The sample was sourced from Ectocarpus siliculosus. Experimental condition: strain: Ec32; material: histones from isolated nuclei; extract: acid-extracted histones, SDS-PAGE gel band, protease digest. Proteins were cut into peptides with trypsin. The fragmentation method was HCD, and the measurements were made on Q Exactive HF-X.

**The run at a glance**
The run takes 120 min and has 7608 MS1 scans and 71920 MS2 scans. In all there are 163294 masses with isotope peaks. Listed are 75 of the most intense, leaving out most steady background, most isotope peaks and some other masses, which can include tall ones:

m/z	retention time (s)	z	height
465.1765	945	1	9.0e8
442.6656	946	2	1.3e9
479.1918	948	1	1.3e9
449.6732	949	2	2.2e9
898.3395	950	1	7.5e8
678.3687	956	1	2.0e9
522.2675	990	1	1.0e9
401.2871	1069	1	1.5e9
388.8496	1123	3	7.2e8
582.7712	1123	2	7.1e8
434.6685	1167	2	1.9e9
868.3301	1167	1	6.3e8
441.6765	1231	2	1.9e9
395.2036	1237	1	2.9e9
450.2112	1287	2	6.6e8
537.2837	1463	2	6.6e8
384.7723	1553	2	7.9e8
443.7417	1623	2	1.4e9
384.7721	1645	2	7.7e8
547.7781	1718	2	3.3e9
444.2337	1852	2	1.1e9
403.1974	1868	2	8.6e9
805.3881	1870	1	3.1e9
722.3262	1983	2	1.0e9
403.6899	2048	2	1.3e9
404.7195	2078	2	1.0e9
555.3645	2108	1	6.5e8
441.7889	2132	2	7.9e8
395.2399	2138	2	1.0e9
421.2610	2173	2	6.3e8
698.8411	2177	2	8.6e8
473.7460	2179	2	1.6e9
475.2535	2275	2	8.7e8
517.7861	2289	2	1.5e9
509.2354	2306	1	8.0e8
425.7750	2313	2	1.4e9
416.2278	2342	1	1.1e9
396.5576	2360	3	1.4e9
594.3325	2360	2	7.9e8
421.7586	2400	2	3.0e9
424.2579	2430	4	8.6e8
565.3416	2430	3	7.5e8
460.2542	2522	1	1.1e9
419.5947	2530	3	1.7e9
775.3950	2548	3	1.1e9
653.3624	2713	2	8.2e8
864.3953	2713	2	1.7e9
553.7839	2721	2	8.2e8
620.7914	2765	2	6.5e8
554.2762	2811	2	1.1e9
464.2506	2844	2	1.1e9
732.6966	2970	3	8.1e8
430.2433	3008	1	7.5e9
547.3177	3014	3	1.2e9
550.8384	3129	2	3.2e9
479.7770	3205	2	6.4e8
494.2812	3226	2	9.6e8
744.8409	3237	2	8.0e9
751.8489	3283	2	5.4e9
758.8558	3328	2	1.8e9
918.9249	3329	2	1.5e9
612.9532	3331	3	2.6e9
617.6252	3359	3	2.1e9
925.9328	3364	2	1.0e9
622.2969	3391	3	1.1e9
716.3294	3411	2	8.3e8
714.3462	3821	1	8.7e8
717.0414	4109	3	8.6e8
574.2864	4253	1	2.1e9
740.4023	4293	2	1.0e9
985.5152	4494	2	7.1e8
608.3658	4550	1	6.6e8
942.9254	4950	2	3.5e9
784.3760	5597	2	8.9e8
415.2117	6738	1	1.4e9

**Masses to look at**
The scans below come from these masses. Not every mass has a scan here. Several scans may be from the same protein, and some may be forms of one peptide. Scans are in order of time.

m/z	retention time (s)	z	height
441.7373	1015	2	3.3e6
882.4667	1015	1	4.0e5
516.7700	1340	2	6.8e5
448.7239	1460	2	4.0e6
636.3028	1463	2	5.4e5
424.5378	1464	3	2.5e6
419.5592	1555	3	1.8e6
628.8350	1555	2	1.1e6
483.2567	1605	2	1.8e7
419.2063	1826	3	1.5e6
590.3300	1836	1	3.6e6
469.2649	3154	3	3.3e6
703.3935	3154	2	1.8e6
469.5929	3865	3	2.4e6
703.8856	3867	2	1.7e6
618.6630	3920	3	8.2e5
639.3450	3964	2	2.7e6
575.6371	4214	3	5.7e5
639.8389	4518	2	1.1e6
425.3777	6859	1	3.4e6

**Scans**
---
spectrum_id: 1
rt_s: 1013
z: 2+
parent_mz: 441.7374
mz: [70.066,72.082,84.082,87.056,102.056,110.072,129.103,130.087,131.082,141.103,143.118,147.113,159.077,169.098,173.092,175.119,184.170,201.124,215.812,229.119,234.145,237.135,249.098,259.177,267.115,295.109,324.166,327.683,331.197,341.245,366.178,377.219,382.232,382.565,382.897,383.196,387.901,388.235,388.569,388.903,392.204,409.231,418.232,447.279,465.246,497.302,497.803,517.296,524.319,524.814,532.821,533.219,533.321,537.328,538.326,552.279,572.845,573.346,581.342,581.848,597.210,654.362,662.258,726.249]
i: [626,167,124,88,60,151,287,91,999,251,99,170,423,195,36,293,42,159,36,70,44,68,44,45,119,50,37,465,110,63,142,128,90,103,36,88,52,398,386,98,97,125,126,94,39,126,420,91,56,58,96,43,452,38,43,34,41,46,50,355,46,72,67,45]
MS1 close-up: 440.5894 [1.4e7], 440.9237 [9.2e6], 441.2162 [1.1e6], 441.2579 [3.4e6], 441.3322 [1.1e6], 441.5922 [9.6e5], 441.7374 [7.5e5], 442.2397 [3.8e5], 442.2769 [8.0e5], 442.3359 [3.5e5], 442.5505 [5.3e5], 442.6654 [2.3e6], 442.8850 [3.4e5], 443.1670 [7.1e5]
Assigned peaks:
mz,ion
147.113,y1 +K
234.145,y2 +S
331.197,y3 +P
418.232,y4 +S
517.296,y5 +V
654.362,y6 +H
327.683,y6^2
392.204,y7^2 +E
229.119,b2 +VE
366.178,b3 +H
465.246,b4 +V
552.279,b5 +S
129.103,y1-H2O
130.087,y1-NH3
383.196,y7-H2O^2
201.124,a2
324.166,internal HVS
70.066,P immonium
72.082,V immonium
84.082,K-NH3 immonium
102.056,E immonium
110.072,H immonium
Proposed peptide: VEHVSPSK
Probability: 99%

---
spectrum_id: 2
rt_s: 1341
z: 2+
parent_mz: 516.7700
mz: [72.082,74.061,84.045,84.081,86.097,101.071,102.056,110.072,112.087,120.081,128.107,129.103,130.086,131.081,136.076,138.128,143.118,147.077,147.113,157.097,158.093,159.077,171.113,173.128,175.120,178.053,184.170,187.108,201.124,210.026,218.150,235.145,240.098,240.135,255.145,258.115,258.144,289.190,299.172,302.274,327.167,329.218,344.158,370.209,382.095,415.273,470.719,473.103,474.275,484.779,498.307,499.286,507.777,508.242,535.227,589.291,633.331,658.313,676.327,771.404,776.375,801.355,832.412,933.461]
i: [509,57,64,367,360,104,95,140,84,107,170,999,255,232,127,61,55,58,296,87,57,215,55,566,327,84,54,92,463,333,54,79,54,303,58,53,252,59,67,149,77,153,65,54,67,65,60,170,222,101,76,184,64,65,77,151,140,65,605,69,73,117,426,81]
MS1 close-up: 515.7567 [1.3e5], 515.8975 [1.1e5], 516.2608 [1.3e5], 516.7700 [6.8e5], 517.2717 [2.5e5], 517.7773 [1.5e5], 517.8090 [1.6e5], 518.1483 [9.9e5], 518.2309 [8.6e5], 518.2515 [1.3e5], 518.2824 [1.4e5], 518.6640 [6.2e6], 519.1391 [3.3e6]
Assigned peaks:
mz,ion
147.113,y1 +K
218.150,y2 +A
289.190,y3 +A
474.275,y6 +GGA
589.291,y7 +N[Deamidated]
676.327,y8 +S
832.412,y10 +GV
933.461,y11 +T
201.124,b2 +VT
258.144,b3 +G
129.103,y1-H2O
130.086,y1-NH3
658.313,y8-H2O
240.135,b3-H2O
173.128,a2
72.082,V immonium
74.061,T immonium
84.081,K-NH3 immonium
Proposed peptide: VTGVSN[Deamidated]GGAAAK
Probability: 99%

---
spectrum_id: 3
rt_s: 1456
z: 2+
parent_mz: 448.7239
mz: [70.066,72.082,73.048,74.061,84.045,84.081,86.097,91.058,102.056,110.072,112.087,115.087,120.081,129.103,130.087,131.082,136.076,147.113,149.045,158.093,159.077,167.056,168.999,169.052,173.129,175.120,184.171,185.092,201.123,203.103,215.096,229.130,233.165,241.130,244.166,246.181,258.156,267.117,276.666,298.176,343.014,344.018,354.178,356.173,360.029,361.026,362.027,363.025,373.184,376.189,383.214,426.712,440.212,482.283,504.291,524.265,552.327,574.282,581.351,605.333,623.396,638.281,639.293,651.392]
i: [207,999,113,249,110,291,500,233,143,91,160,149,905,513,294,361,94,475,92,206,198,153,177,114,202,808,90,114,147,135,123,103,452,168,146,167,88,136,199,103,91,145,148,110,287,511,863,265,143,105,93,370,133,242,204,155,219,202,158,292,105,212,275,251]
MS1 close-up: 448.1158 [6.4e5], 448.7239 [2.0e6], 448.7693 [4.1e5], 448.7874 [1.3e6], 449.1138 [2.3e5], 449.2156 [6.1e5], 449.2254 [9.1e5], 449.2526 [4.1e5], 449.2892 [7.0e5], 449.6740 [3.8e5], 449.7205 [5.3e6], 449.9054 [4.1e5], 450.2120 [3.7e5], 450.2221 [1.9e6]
Assigned peaks:
mz,ion
175.120,y1 +R
524.265,y4 +MFA
639.293,y5 +D
258.156,b2 +TR
373.184,b3 +D
158.093,y1-NH3
229.130,y2-NH3
241.130,b2-NH3
74.061,a1
440.212,precursor-NH3^2
112.087,R-NH3 immonium
120.081,F immonium
Proposed peptide: TRDMFAR
Probability: 95%

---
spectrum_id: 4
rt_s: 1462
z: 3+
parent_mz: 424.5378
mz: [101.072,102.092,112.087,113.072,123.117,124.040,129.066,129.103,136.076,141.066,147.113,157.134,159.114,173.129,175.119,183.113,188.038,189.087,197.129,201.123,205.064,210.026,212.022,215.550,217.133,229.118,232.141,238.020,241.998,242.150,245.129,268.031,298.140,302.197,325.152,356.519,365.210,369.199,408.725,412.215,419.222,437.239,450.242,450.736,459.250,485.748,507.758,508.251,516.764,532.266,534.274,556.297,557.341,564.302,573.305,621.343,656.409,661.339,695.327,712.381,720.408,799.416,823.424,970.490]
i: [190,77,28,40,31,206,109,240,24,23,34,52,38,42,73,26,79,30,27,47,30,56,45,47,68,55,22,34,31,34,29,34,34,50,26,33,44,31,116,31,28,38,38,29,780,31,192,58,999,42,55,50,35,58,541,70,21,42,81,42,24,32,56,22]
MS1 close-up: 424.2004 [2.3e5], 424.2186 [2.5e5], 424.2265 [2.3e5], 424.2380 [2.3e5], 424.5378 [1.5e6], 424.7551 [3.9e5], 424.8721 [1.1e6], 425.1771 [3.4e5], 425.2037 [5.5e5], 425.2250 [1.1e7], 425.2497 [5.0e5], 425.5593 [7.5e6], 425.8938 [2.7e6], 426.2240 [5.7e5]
Assigned peaks:
mz,ion
175.119,y1 +R
232.141,y2 +G
369.199,y3 +H
532.266,y4 +Y
695.327,y5 +Y
823.424,y6 +K
412.215,y6^2
970.490,y7 +F
485.748,y7^2
534.274,y8^2 +P
356.519,y8^3
205.064,b2 +GM[Oxidation]
141.066,b2-CH4SO
112.087,R-NH3 immonium
136.076,Y immonium
Proposed peptide: GM[Oxidation]PFKYYHGR
Probability: 90%

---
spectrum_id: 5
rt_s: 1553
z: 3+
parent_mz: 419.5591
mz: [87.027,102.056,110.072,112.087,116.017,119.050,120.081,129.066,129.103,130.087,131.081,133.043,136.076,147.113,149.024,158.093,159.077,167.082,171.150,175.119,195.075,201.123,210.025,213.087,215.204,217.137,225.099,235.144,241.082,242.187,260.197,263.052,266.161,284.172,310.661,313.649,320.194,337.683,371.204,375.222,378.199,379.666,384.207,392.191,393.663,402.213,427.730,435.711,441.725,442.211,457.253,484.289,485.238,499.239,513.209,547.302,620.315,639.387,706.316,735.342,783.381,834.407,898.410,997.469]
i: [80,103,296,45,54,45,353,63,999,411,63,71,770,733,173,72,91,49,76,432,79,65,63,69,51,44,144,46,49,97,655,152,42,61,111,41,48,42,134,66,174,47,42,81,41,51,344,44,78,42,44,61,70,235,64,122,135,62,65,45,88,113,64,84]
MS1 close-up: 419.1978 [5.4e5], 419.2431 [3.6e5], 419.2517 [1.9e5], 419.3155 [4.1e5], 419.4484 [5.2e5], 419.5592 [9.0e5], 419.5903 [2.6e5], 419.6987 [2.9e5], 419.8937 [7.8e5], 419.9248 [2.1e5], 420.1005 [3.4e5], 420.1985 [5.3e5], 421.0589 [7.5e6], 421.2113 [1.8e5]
Assigned peaks:
mz,ion
147.113,y1 +K
260.197,y2 +I
375.222,y3 +D
547.302,y9^2
620.315,b5
310.661,b5^2
783.381,b6 +Y
392.191,b6^2
441.725,b7^2 +V
997.469,b8 +D
499.239,b8^2
129.103,y1-H2O
130.087,y1-NH3
242.187,y2-H2O
457.253,internal KRGD
112.087,R-NH3 immonium
136.076,Y immonium
Proposed peptide: YKRGDYVDIK
Probability: 99%

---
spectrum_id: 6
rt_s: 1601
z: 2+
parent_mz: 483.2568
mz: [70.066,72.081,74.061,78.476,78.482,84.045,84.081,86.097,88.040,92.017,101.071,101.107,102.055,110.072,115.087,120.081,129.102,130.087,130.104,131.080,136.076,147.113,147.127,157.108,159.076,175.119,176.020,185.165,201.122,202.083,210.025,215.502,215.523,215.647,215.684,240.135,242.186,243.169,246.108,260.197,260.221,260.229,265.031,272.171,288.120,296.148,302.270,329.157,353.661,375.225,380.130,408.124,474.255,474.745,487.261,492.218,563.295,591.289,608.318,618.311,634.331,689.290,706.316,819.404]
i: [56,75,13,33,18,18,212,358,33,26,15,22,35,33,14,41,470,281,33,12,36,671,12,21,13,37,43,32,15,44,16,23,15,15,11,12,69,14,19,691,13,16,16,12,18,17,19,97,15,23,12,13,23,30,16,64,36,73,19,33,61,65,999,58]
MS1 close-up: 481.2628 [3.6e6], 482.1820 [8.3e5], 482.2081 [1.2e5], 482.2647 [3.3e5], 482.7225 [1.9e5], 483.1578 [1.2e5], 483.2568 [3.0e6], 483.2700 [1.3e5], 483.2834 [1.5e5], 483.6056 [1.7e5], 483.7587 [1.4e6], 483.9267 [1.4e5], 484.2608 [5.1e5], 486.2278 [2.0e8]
Compared with scan 5, the neutral mass is about 291.16 Da lighter. The peaks in common include scan 5's y1, y2 and y3. Moved by the same mass, divided by the ion's charge: that scan's b5 to 329.157 (b3 here), b6 to 492.218 (b4 here), b7^2 to 296.148 (b5^2 here), b8 to 706.316 (b6 here), b8^2 to 353.661 (b6^2 here).
Assigned peaks:
mz,ion
147.113,y1 +K
260.197,y2 +I
375.225,y3 +D
329.157,b3 +RGD
492.218,b4 +Y
591.289,b5 +V
296.148,b5^2
706.316,b6 +D
353.661,b6^2
819.404,b7 +I
129.102,y1-H2O
130.087,y1-NH3
242.186,y2-H2O
243.169,y2-NH3
689.290,b6-NH3
563.295,a5
474.255,precursor-H2O^2
474.745,precursor-NH3^2
72.081,V immonium
84.081,K-NH3 immonium
86.097,L/I immonium
88.040,D immonium
101.107,K immonium
136.076,Y immonium
130.104,y1-H2O 13C
Proposed peptide: RGDYVDIK
Probability: 80%

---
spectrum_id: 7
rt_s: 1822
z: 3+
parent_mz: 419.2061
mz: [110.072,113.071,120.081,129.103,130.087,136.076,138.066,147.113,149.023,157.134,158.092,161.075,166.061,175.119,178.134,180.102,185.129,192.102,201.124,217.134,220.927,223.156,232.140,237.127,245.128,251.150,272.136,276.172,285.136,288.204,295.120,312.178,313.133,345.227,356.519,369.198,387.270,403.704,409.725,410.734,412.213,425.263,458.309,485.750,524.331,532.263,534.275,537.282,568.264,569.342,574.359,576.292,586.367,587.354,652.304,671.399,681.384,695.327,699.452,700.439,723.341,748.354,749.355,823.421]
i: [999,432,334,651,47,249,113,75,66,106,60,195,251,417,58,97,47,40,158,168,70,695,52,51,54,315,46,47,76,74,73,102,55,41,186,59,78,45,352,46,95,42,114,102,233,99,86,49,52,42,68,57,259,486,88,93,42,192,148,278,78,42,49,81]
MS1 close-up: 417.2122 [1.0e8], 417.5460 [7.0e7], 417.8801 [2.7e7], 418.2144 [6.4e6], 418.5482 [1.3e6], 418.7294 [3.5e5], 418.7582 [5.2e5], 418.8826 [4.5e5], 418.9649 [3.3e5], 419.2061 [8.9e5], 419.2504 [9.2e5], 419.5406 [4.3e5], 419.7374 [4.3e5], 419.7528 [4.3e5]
Relative to scan 4, the neutral mass is about 16.00 Da lighter. Shared peaks include that scan's y3, y4, y5, y6, y6^2, y7^2, y8^2 and y8^3.
Assigned peaks:
mz,ion
175.119,y1 +R
232.140,y2 +G
369.198,y3 +H
532.263,y4 +Y
695.327,y5 +Y
823.421,y6 +K
412.213,y6^2
485.750,y7^2 +F
534.275,y8^2 +P
356.519,y8^3
158.092,y1-NH3
403.704,y6-NH3^2
272.136,b5-H2O^2
161.075,a2
110.072,H immonium
120.081,F immonium
136.076,Y immonium
Proposed peptide: GMPFKYYHGR
Probability: 99%

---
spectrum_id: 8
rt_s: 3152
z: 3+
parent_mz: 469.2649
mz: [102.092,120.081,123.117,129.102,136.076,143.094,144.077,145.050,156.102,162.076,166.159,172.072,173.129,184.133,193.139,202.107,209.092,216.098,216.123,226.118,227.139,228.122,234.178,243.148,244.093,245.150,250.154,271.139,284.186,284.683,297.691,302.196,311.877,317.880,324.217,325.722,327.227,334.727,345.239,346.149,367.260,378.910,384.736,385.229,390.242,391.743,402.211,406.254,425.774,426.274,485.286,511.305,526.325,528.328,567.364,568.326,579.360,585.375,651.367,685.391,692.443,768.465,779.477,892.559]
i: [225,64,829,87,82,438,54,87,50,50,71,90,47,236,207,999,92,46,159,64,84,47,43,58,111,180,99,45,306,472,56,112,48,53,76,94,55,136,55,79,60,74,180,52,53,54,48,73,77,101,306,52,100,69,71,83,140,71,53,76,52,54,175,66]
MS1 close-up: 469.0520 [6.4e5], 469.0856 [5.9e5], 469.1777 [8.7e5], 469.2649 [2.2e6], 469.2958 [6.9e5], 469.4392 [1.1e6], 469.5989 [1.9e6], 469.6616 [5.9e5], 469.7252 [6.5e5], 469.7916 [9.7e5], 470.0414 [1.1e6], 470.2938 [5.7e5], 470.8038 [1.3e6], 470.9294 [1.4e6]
Assigned peaks:
mz,ion
579.360,y4
692.443,y5 +I
779.477,y6 +S
390.242,y6^2
892.559,y7 +L
511.305,y8^2 +E
568.326,y9^2 +N
172.072,b2 +NG
271.139,b3 +V
129.102,y1-H2O
144.077,a2
243.148,a3
136.076,Y immonium
Proposed peptide: NGVNELSIYLRK
Probability: 90%

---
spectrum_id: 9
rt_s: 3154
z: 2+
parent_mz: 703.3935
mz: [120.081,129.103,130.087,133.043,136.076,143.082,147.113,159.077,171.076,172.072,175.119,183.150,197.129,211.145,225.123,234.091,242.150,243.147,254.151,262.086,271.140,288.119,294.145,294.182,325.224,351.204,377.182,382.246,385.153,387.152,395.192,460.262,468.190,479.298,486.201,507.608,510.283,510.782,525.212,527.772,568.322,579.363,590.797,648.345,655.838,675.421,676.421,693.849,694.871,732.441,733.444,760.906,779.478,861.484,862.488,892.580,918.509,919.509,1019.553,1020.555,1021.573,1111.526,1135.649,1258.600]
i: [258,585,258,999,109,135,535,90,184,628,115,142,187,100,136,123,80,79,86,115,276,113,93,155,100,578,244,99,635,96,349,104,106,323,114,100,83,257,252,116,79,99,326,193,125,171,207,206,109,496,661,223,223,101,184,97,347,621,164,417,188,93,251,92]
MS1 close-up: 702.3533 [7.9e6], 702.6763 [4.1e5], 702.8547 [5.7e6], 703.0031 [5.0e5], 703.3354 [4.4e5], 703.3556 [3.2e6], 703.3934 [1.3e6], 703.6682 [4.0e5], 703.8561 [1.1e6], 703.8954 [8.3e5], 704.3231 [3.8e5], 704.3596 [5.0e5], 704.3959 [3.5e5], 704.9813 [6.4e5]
The same neutral mass as scan 8, in a different charge state and at about the same time. The peaks in common include scan 8's b2, b3, y4, y6 and y9^2.
Assigned peaks:
mz,ion
147.113,y1 +K
579.363,y4 +YLR
779.478,y6 +SI
1135.649,y9 +NEL
568.322,y9^2
172.072,b2 +NG
271.140,b3 +V
129.103,y1-H2O
130.087,y1-NH3
675.421,y5-NH3
243.147,a3
136.076,Y immonium
Proposed peptide: NGVNELSIYLRK
Probability: 90%

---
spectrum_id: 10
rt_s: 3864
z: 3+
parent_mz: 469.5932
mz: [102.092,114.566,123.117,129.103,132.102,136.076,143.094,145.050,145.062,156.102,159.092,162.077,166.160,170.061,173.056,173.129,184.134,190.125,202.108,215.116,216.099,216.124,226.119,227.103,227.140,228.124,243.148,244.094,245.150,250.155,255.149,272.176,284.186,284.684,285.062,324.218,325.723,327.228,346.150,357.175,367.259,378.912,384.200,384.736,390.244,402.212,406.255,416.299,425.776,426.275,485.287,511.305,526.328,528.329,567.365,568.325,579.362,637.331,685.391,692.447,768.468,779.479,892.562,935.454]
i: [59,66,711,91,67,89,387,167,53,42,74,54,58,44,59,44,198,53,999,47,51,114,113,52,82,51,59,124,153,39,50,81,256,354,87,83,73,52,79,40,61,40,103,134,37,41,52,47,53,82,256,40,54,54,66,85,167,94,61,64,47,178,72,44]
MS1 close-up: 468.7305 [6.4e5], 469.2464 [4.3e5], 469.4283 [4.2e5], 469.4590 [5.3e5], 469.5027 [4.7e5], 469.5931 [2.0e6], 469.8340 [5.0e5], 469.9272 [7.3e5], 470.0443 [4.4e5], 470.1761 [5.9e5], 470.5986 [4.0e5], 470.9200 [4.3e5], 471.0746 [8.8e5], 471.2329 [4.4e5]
Compared with scan 8, the neutral mass is about 0.98 Da heavier. Shared peaks include scan 8's y4, y5, y6, y6^2, y7, y8^2 and y9^2. Shifted by that mass: that scan's b2 to 173.056.
Assigned peaks:
mz,ion
416.299,y3 +LRK
579.362,y4 +Y
692.447,y5 +I
779.479,y6 +S
390.244,y6^2
892.562,y7 +L
511.305,y8^2 +E
568.325,y9^2 +N
173.056,b2 +N[Deamidated]G
129.103,y1-H2O
145.062,a2
136.076,Y immonium
Proposed peptide: N[Deamidated]GVNELSIYLRK
Probability: 85%

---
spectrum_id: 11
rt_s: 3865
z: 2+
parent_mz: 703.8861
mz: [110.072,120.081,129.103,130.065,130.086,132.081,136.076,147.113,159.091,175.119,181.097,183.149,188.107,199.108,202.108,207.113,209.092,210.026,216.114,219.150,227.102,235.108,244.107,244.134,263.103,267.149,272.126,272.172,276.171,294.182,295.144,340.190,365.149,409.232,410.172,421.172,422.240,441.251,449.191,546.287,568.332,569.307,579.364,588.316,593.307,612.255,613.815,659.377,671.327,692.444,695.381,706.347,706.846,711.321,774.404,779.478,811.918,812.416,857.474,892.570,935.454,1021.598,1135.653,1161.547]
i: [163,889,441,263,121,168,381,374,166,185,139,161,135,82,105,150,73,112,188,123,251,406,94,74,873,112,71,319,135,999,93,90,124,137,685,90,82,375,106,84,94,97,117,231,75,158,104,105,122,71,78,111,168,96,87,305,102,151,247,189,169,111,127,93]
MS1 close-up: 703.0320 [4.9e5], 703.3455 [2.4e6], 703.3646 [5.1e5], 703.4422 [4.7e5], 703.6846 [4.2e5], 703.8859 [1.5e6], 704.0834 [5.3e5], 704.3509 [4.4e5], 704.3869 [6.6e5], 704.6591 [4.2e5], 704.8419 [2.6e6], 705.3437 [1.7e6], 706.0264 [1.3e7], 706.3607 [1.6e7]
The same neutral mass as scan 10, at another charge and at about the same time. Recurring here: scan 10's y4, y5, y6, y7 and y9^2.
Assigned peaks:
mz,ion
147.113,y1 +K
579.364,y4 +YLR
692.444,y5 +I
779.478,y6 +S
892.570,y7 +L
1021.598,y8 +E
1135.653,y9 +N
568.332,y9^2
272.126,b3 +N[Deamidated]GV
129.103,y1-H2O
130.086,y1-NH3
695.381,precursor-NH3^2
136.076,Y immonium
Proposed peptide: N[Deamidated]GVNELSIYLRK
Probability: 95%

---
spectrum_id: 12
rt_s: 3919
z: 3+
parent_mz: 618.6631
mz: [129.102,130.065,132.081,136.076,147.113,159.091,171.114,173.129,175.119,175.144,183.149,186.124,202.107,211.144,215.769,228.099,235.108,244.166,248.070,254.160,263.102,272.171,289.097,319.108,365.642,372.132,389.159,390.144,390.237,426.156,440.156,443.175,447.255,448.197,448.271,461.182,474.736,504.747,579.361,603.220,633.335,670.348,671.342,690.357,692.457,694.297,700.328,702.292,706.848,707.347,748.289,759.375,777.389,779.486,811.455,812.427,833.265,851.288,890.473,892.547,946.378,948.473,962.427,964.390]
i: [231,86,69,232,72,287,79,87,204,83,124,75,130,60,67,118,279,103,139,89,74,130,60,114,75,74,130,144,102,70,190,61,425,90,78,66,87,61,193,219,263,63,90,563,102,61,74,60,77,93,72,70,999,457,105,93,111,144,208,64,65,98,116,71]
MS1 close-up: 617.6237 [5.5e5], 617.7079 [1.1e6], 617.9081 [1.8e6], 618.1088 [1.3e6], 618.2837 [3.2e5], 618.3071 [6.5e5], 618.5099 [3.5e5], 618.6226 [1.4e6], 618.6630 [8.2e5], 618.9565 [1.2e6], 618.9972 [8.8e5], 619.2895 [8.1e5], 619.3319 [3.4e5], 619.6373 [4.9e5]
Relative to scan 10, this peptide measures about 447.21 Da heavier. Shared peaks include that scan's y4, y5, y6, y6^2 and y7.
Assigned peaks:
mz,ion
147.113,y1 +K
579.361,y4 +YLR
692.457,y5 +I
779.486,y6 +S
390.237,y6^2
892.547,y7 +L
263.102,b2 +DF
962.427,b9
129.102,y1-H2O
235.108,a2
136.076,Y immonium
Proposed peptide: DFGKN[Deamidated]GVNELSIYLRK
Probability: 65%
Could also be: DFGKNGVN[Deamidated]ELSIYLRK, 10%
Localization is not certain.

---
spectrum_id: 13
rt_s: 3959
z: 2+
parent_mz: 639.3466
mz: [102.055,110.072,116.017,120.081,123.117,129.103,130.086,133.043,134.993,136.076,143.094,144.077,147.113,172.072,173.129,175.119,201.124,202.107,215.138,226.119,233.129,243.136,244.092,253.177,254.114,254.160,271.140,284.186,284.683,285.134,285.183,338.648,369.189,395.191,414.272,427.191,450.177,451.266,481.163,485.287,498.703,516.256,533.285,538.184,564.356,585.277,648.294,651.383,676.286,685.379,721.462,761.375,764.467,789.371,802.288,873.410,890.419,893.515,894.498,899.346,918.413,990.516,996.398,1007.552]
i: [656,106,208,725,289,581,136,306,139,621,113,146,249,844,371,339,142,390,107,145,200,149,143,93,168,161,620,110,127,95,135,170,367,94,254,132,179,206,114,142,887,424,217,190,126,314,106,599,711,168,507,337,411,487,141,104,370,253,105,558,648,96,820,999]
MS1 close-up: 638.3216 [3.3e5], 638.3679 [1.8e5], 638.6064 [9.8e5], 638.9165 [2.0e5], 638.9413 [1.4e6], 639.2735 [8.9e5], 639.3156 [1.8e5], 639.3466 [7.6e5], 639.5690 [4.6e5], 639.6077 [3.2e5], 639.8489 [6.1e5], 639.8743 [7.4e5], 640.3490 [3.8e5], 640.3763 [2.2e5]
Against scan 9, the neutral mass is about 128.09 Da lighter. The peaks in common include that scan's b2 and b3. Shifted by that mass: that scan's y4 to 451.266 (y3 here), y6 to 651.383 (y5 here), y9 to 1007.552 (y8 here).
Assigned peaks:
mz,ion
175.119,y1 +R
451.266,y3 +YL
564.356,y4 +I
651.383,y5 +S
764.467,y6 +L
893.515,y7 +E
1007.552,y8 +N
172.072,b2 +NG
271.140,b3 +V
254.114,b3-NH3
144.077,a2
102.055,E immonium
136.076,Y immonium
Proposed peptide: NGVNELSIYLR
Probability: 99%

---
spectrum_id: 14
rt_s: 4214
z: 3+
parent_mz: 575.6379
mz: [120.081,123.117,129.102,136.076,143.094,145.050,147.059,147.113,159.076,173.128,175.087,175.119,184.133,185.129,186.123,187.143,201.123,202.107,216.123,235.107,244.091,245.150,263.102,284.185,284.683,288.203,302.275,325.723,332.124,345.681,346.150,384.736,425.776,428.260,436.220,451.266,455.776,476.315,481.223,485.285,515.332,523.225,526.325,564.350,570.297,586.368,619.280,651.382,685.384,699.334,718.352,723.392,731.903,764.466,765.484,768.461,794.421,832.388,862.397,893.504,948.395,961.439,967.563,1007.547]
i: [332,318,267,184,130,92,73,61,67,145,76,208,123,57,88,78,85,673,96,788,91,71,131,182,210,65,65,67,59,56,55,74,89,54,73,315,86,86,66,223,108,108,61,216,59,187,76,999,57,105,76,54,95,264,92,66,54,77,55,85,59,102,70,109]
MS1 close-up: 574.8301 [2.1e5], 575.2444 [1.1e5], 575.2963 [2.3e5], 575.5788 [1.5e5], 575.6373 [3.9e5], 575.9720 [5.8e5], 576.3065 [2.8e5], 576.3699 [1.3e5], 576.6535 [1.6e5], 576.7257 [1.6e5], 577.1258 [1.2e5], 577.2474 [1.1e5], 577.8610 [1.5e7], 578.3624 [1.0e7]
Compared with scan 13, the neutral mass is about 447.21 Da heavier. Shared peaks include scan 13's y1, y3, y4, y5, y6, y7 and y8. Shifted by that mass: that scan's b2 to 619.280 (b6 here), b3 to 718.352 (b7 here).
Assigned peaks:
mz,ion
175.119,y1 +R
288.203,y2 +L
451.266,y3 +Y
564.350,y4 +I
651.382,y5 +S
764.466,y6 +L
893.504,y7 +E
1007.547,y8 +N
731.903,y13^2
263.102,b2 +DF
619.280,b6
718.352,b7 +V
832.388,b8 +N
961.439,b9 +E
481.223,b9^2
723.392,y13-NH3^2
235.107,a2
173.128,internal LS-CO
186.123,internal GK
201.123,internal LS
244.091,internal NE
120.081,F immonium
136.076,Y immonium
Proposed peptide: DFGKNGVNELSIYLR
Probability: 99%

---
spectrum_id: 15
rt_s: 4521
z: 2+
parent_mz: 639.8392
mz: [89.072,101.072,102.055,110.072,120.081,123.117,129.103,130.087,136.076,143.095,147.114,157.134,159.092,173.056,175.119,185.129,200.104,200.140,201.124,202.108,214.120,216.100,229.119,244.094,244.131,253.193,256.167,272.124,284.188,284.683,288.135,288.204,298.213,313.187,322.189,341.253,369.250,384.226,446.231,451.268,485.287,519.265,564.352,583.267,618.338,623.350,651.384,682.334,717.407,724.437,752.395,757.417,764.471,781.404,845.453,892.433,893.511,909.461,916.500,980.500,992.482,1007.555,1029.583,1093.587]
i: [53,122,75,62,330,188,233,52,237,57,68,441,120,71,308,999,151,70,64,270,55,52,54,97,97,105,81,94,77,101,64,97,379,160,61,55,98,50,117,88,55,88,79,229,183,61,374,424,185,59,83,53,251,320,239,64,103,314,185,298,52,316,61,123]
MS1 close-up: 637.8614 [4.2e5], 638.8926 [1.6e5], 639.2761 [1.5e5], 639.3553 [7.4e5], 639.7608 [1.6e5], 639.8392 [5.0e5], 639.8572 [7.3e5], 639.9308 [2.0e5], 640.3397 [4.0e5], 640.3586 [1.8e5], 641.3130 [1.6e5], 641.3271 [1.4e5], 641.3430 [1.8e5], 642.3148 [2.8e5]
Against scan 13, the neutral mass is about 0.99 Da heavier. Shared peaks include scan 13's y1, y3, y4, y5, y6, y7 and y8. Shifted by that mass: scan 13's b2 to 173.056, b3 to 272.124.
Assigned peaks:
mz,ion
175.119,y1 +R
288.204,y2 +L
451.268,y3 +Y
564.352,y4 +I
651.384,y5 +S
764.471,y6 +L
893.511,y7 +E
1007.555,y8 +N
173.056,b2 +N[Deamidated]G
272.124,b3 +V
244.131,a3
102.055,E immonium
136.076,Y immonium
Proposed peptide: N[Deamidated]GVNELSIYLR
Probability: 98%

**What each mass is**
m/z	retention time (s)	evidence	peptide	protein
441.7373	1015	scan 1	VEHVSPSK	60S ribosomal protein L21 (D8LFN3)
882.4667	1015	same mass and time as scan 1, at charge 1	VEHVSPSK	60S ribosomal protein L21 (D8LFN3)
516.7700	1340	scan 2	VTGVSN[Deamidated]GGAAAK	PDZ domain-containing protein (D7FNU4)
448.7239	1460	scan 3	TRDMFAR	60S ribosomal protein L21 (D8LFN3)
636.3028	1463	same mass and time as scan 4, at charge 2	GM[Oxidation]PFKYYHGR	60S ribosomal protein L21 (D8LFN3)
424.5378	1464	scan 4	GM[Oxidation]PFKYYHGR	60S ribosomal protein L21 (D8LFN3)
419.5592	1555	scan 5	YKRGDYVDIK	60S ribosomal protein L21 (D8LFN3)
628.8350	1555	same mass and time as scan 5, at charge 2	YKRGDYVDIK	60S ribosomal protein L21 (D8LFN3)
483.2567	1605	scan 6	RGDYVDIK (uncertain)	60S ribosomal protein L21 (D8LFN3), if the peptide is right
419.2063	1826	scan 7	GMPFKYYHGR	60S ribosomal protein L21 (D8LFN3)
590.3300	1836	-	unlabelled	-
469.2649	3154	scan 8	NGVNELSIYLRK	60S ribosomal protein L21 (D8LFN3)
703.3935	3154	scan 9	NGVNELSIYLRK	60S ribosomal protein L21 (D8LFN3)
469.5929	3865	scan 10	N[Deamidated]GVNELSIYLRK	60S ribosomal protein L21 (D8LFN3)
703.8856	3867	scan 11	N[Deamidated]GVNELSIYLRK	60S ribosomal protein L21 (D8LFN3)
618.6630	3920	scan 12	DFGKN[Deamidated]GVNELSIYLRK (uncertain)	60S ribosomal protein L21 (D8LFN3), if the peptide is right
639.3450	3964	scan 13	NGVNELSIYLR	60S ribosomal protein L21 (D8LFN3)
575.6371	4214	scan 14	DFGKNGVNELSIYLR	60S ribosomal protein L21 (D8LFN3)
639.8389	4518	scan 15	N[Deamidated]GVNELSIYLR	60S ribosomal protein L21 (D8LFN3)
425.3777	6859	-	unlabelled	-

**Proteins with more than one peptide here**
- Scans 1, 3, 4, 5, 7, 8, 9, 10, 11, 13, 14 and 15: 7 peptides of 60S ribosomal protein L21 (Esi_0015_0162, D8LFN3). These scans cover residues 11-43, 51-60 and 93-100 of its 125 residues. Scans 6 and 12 may belong here too.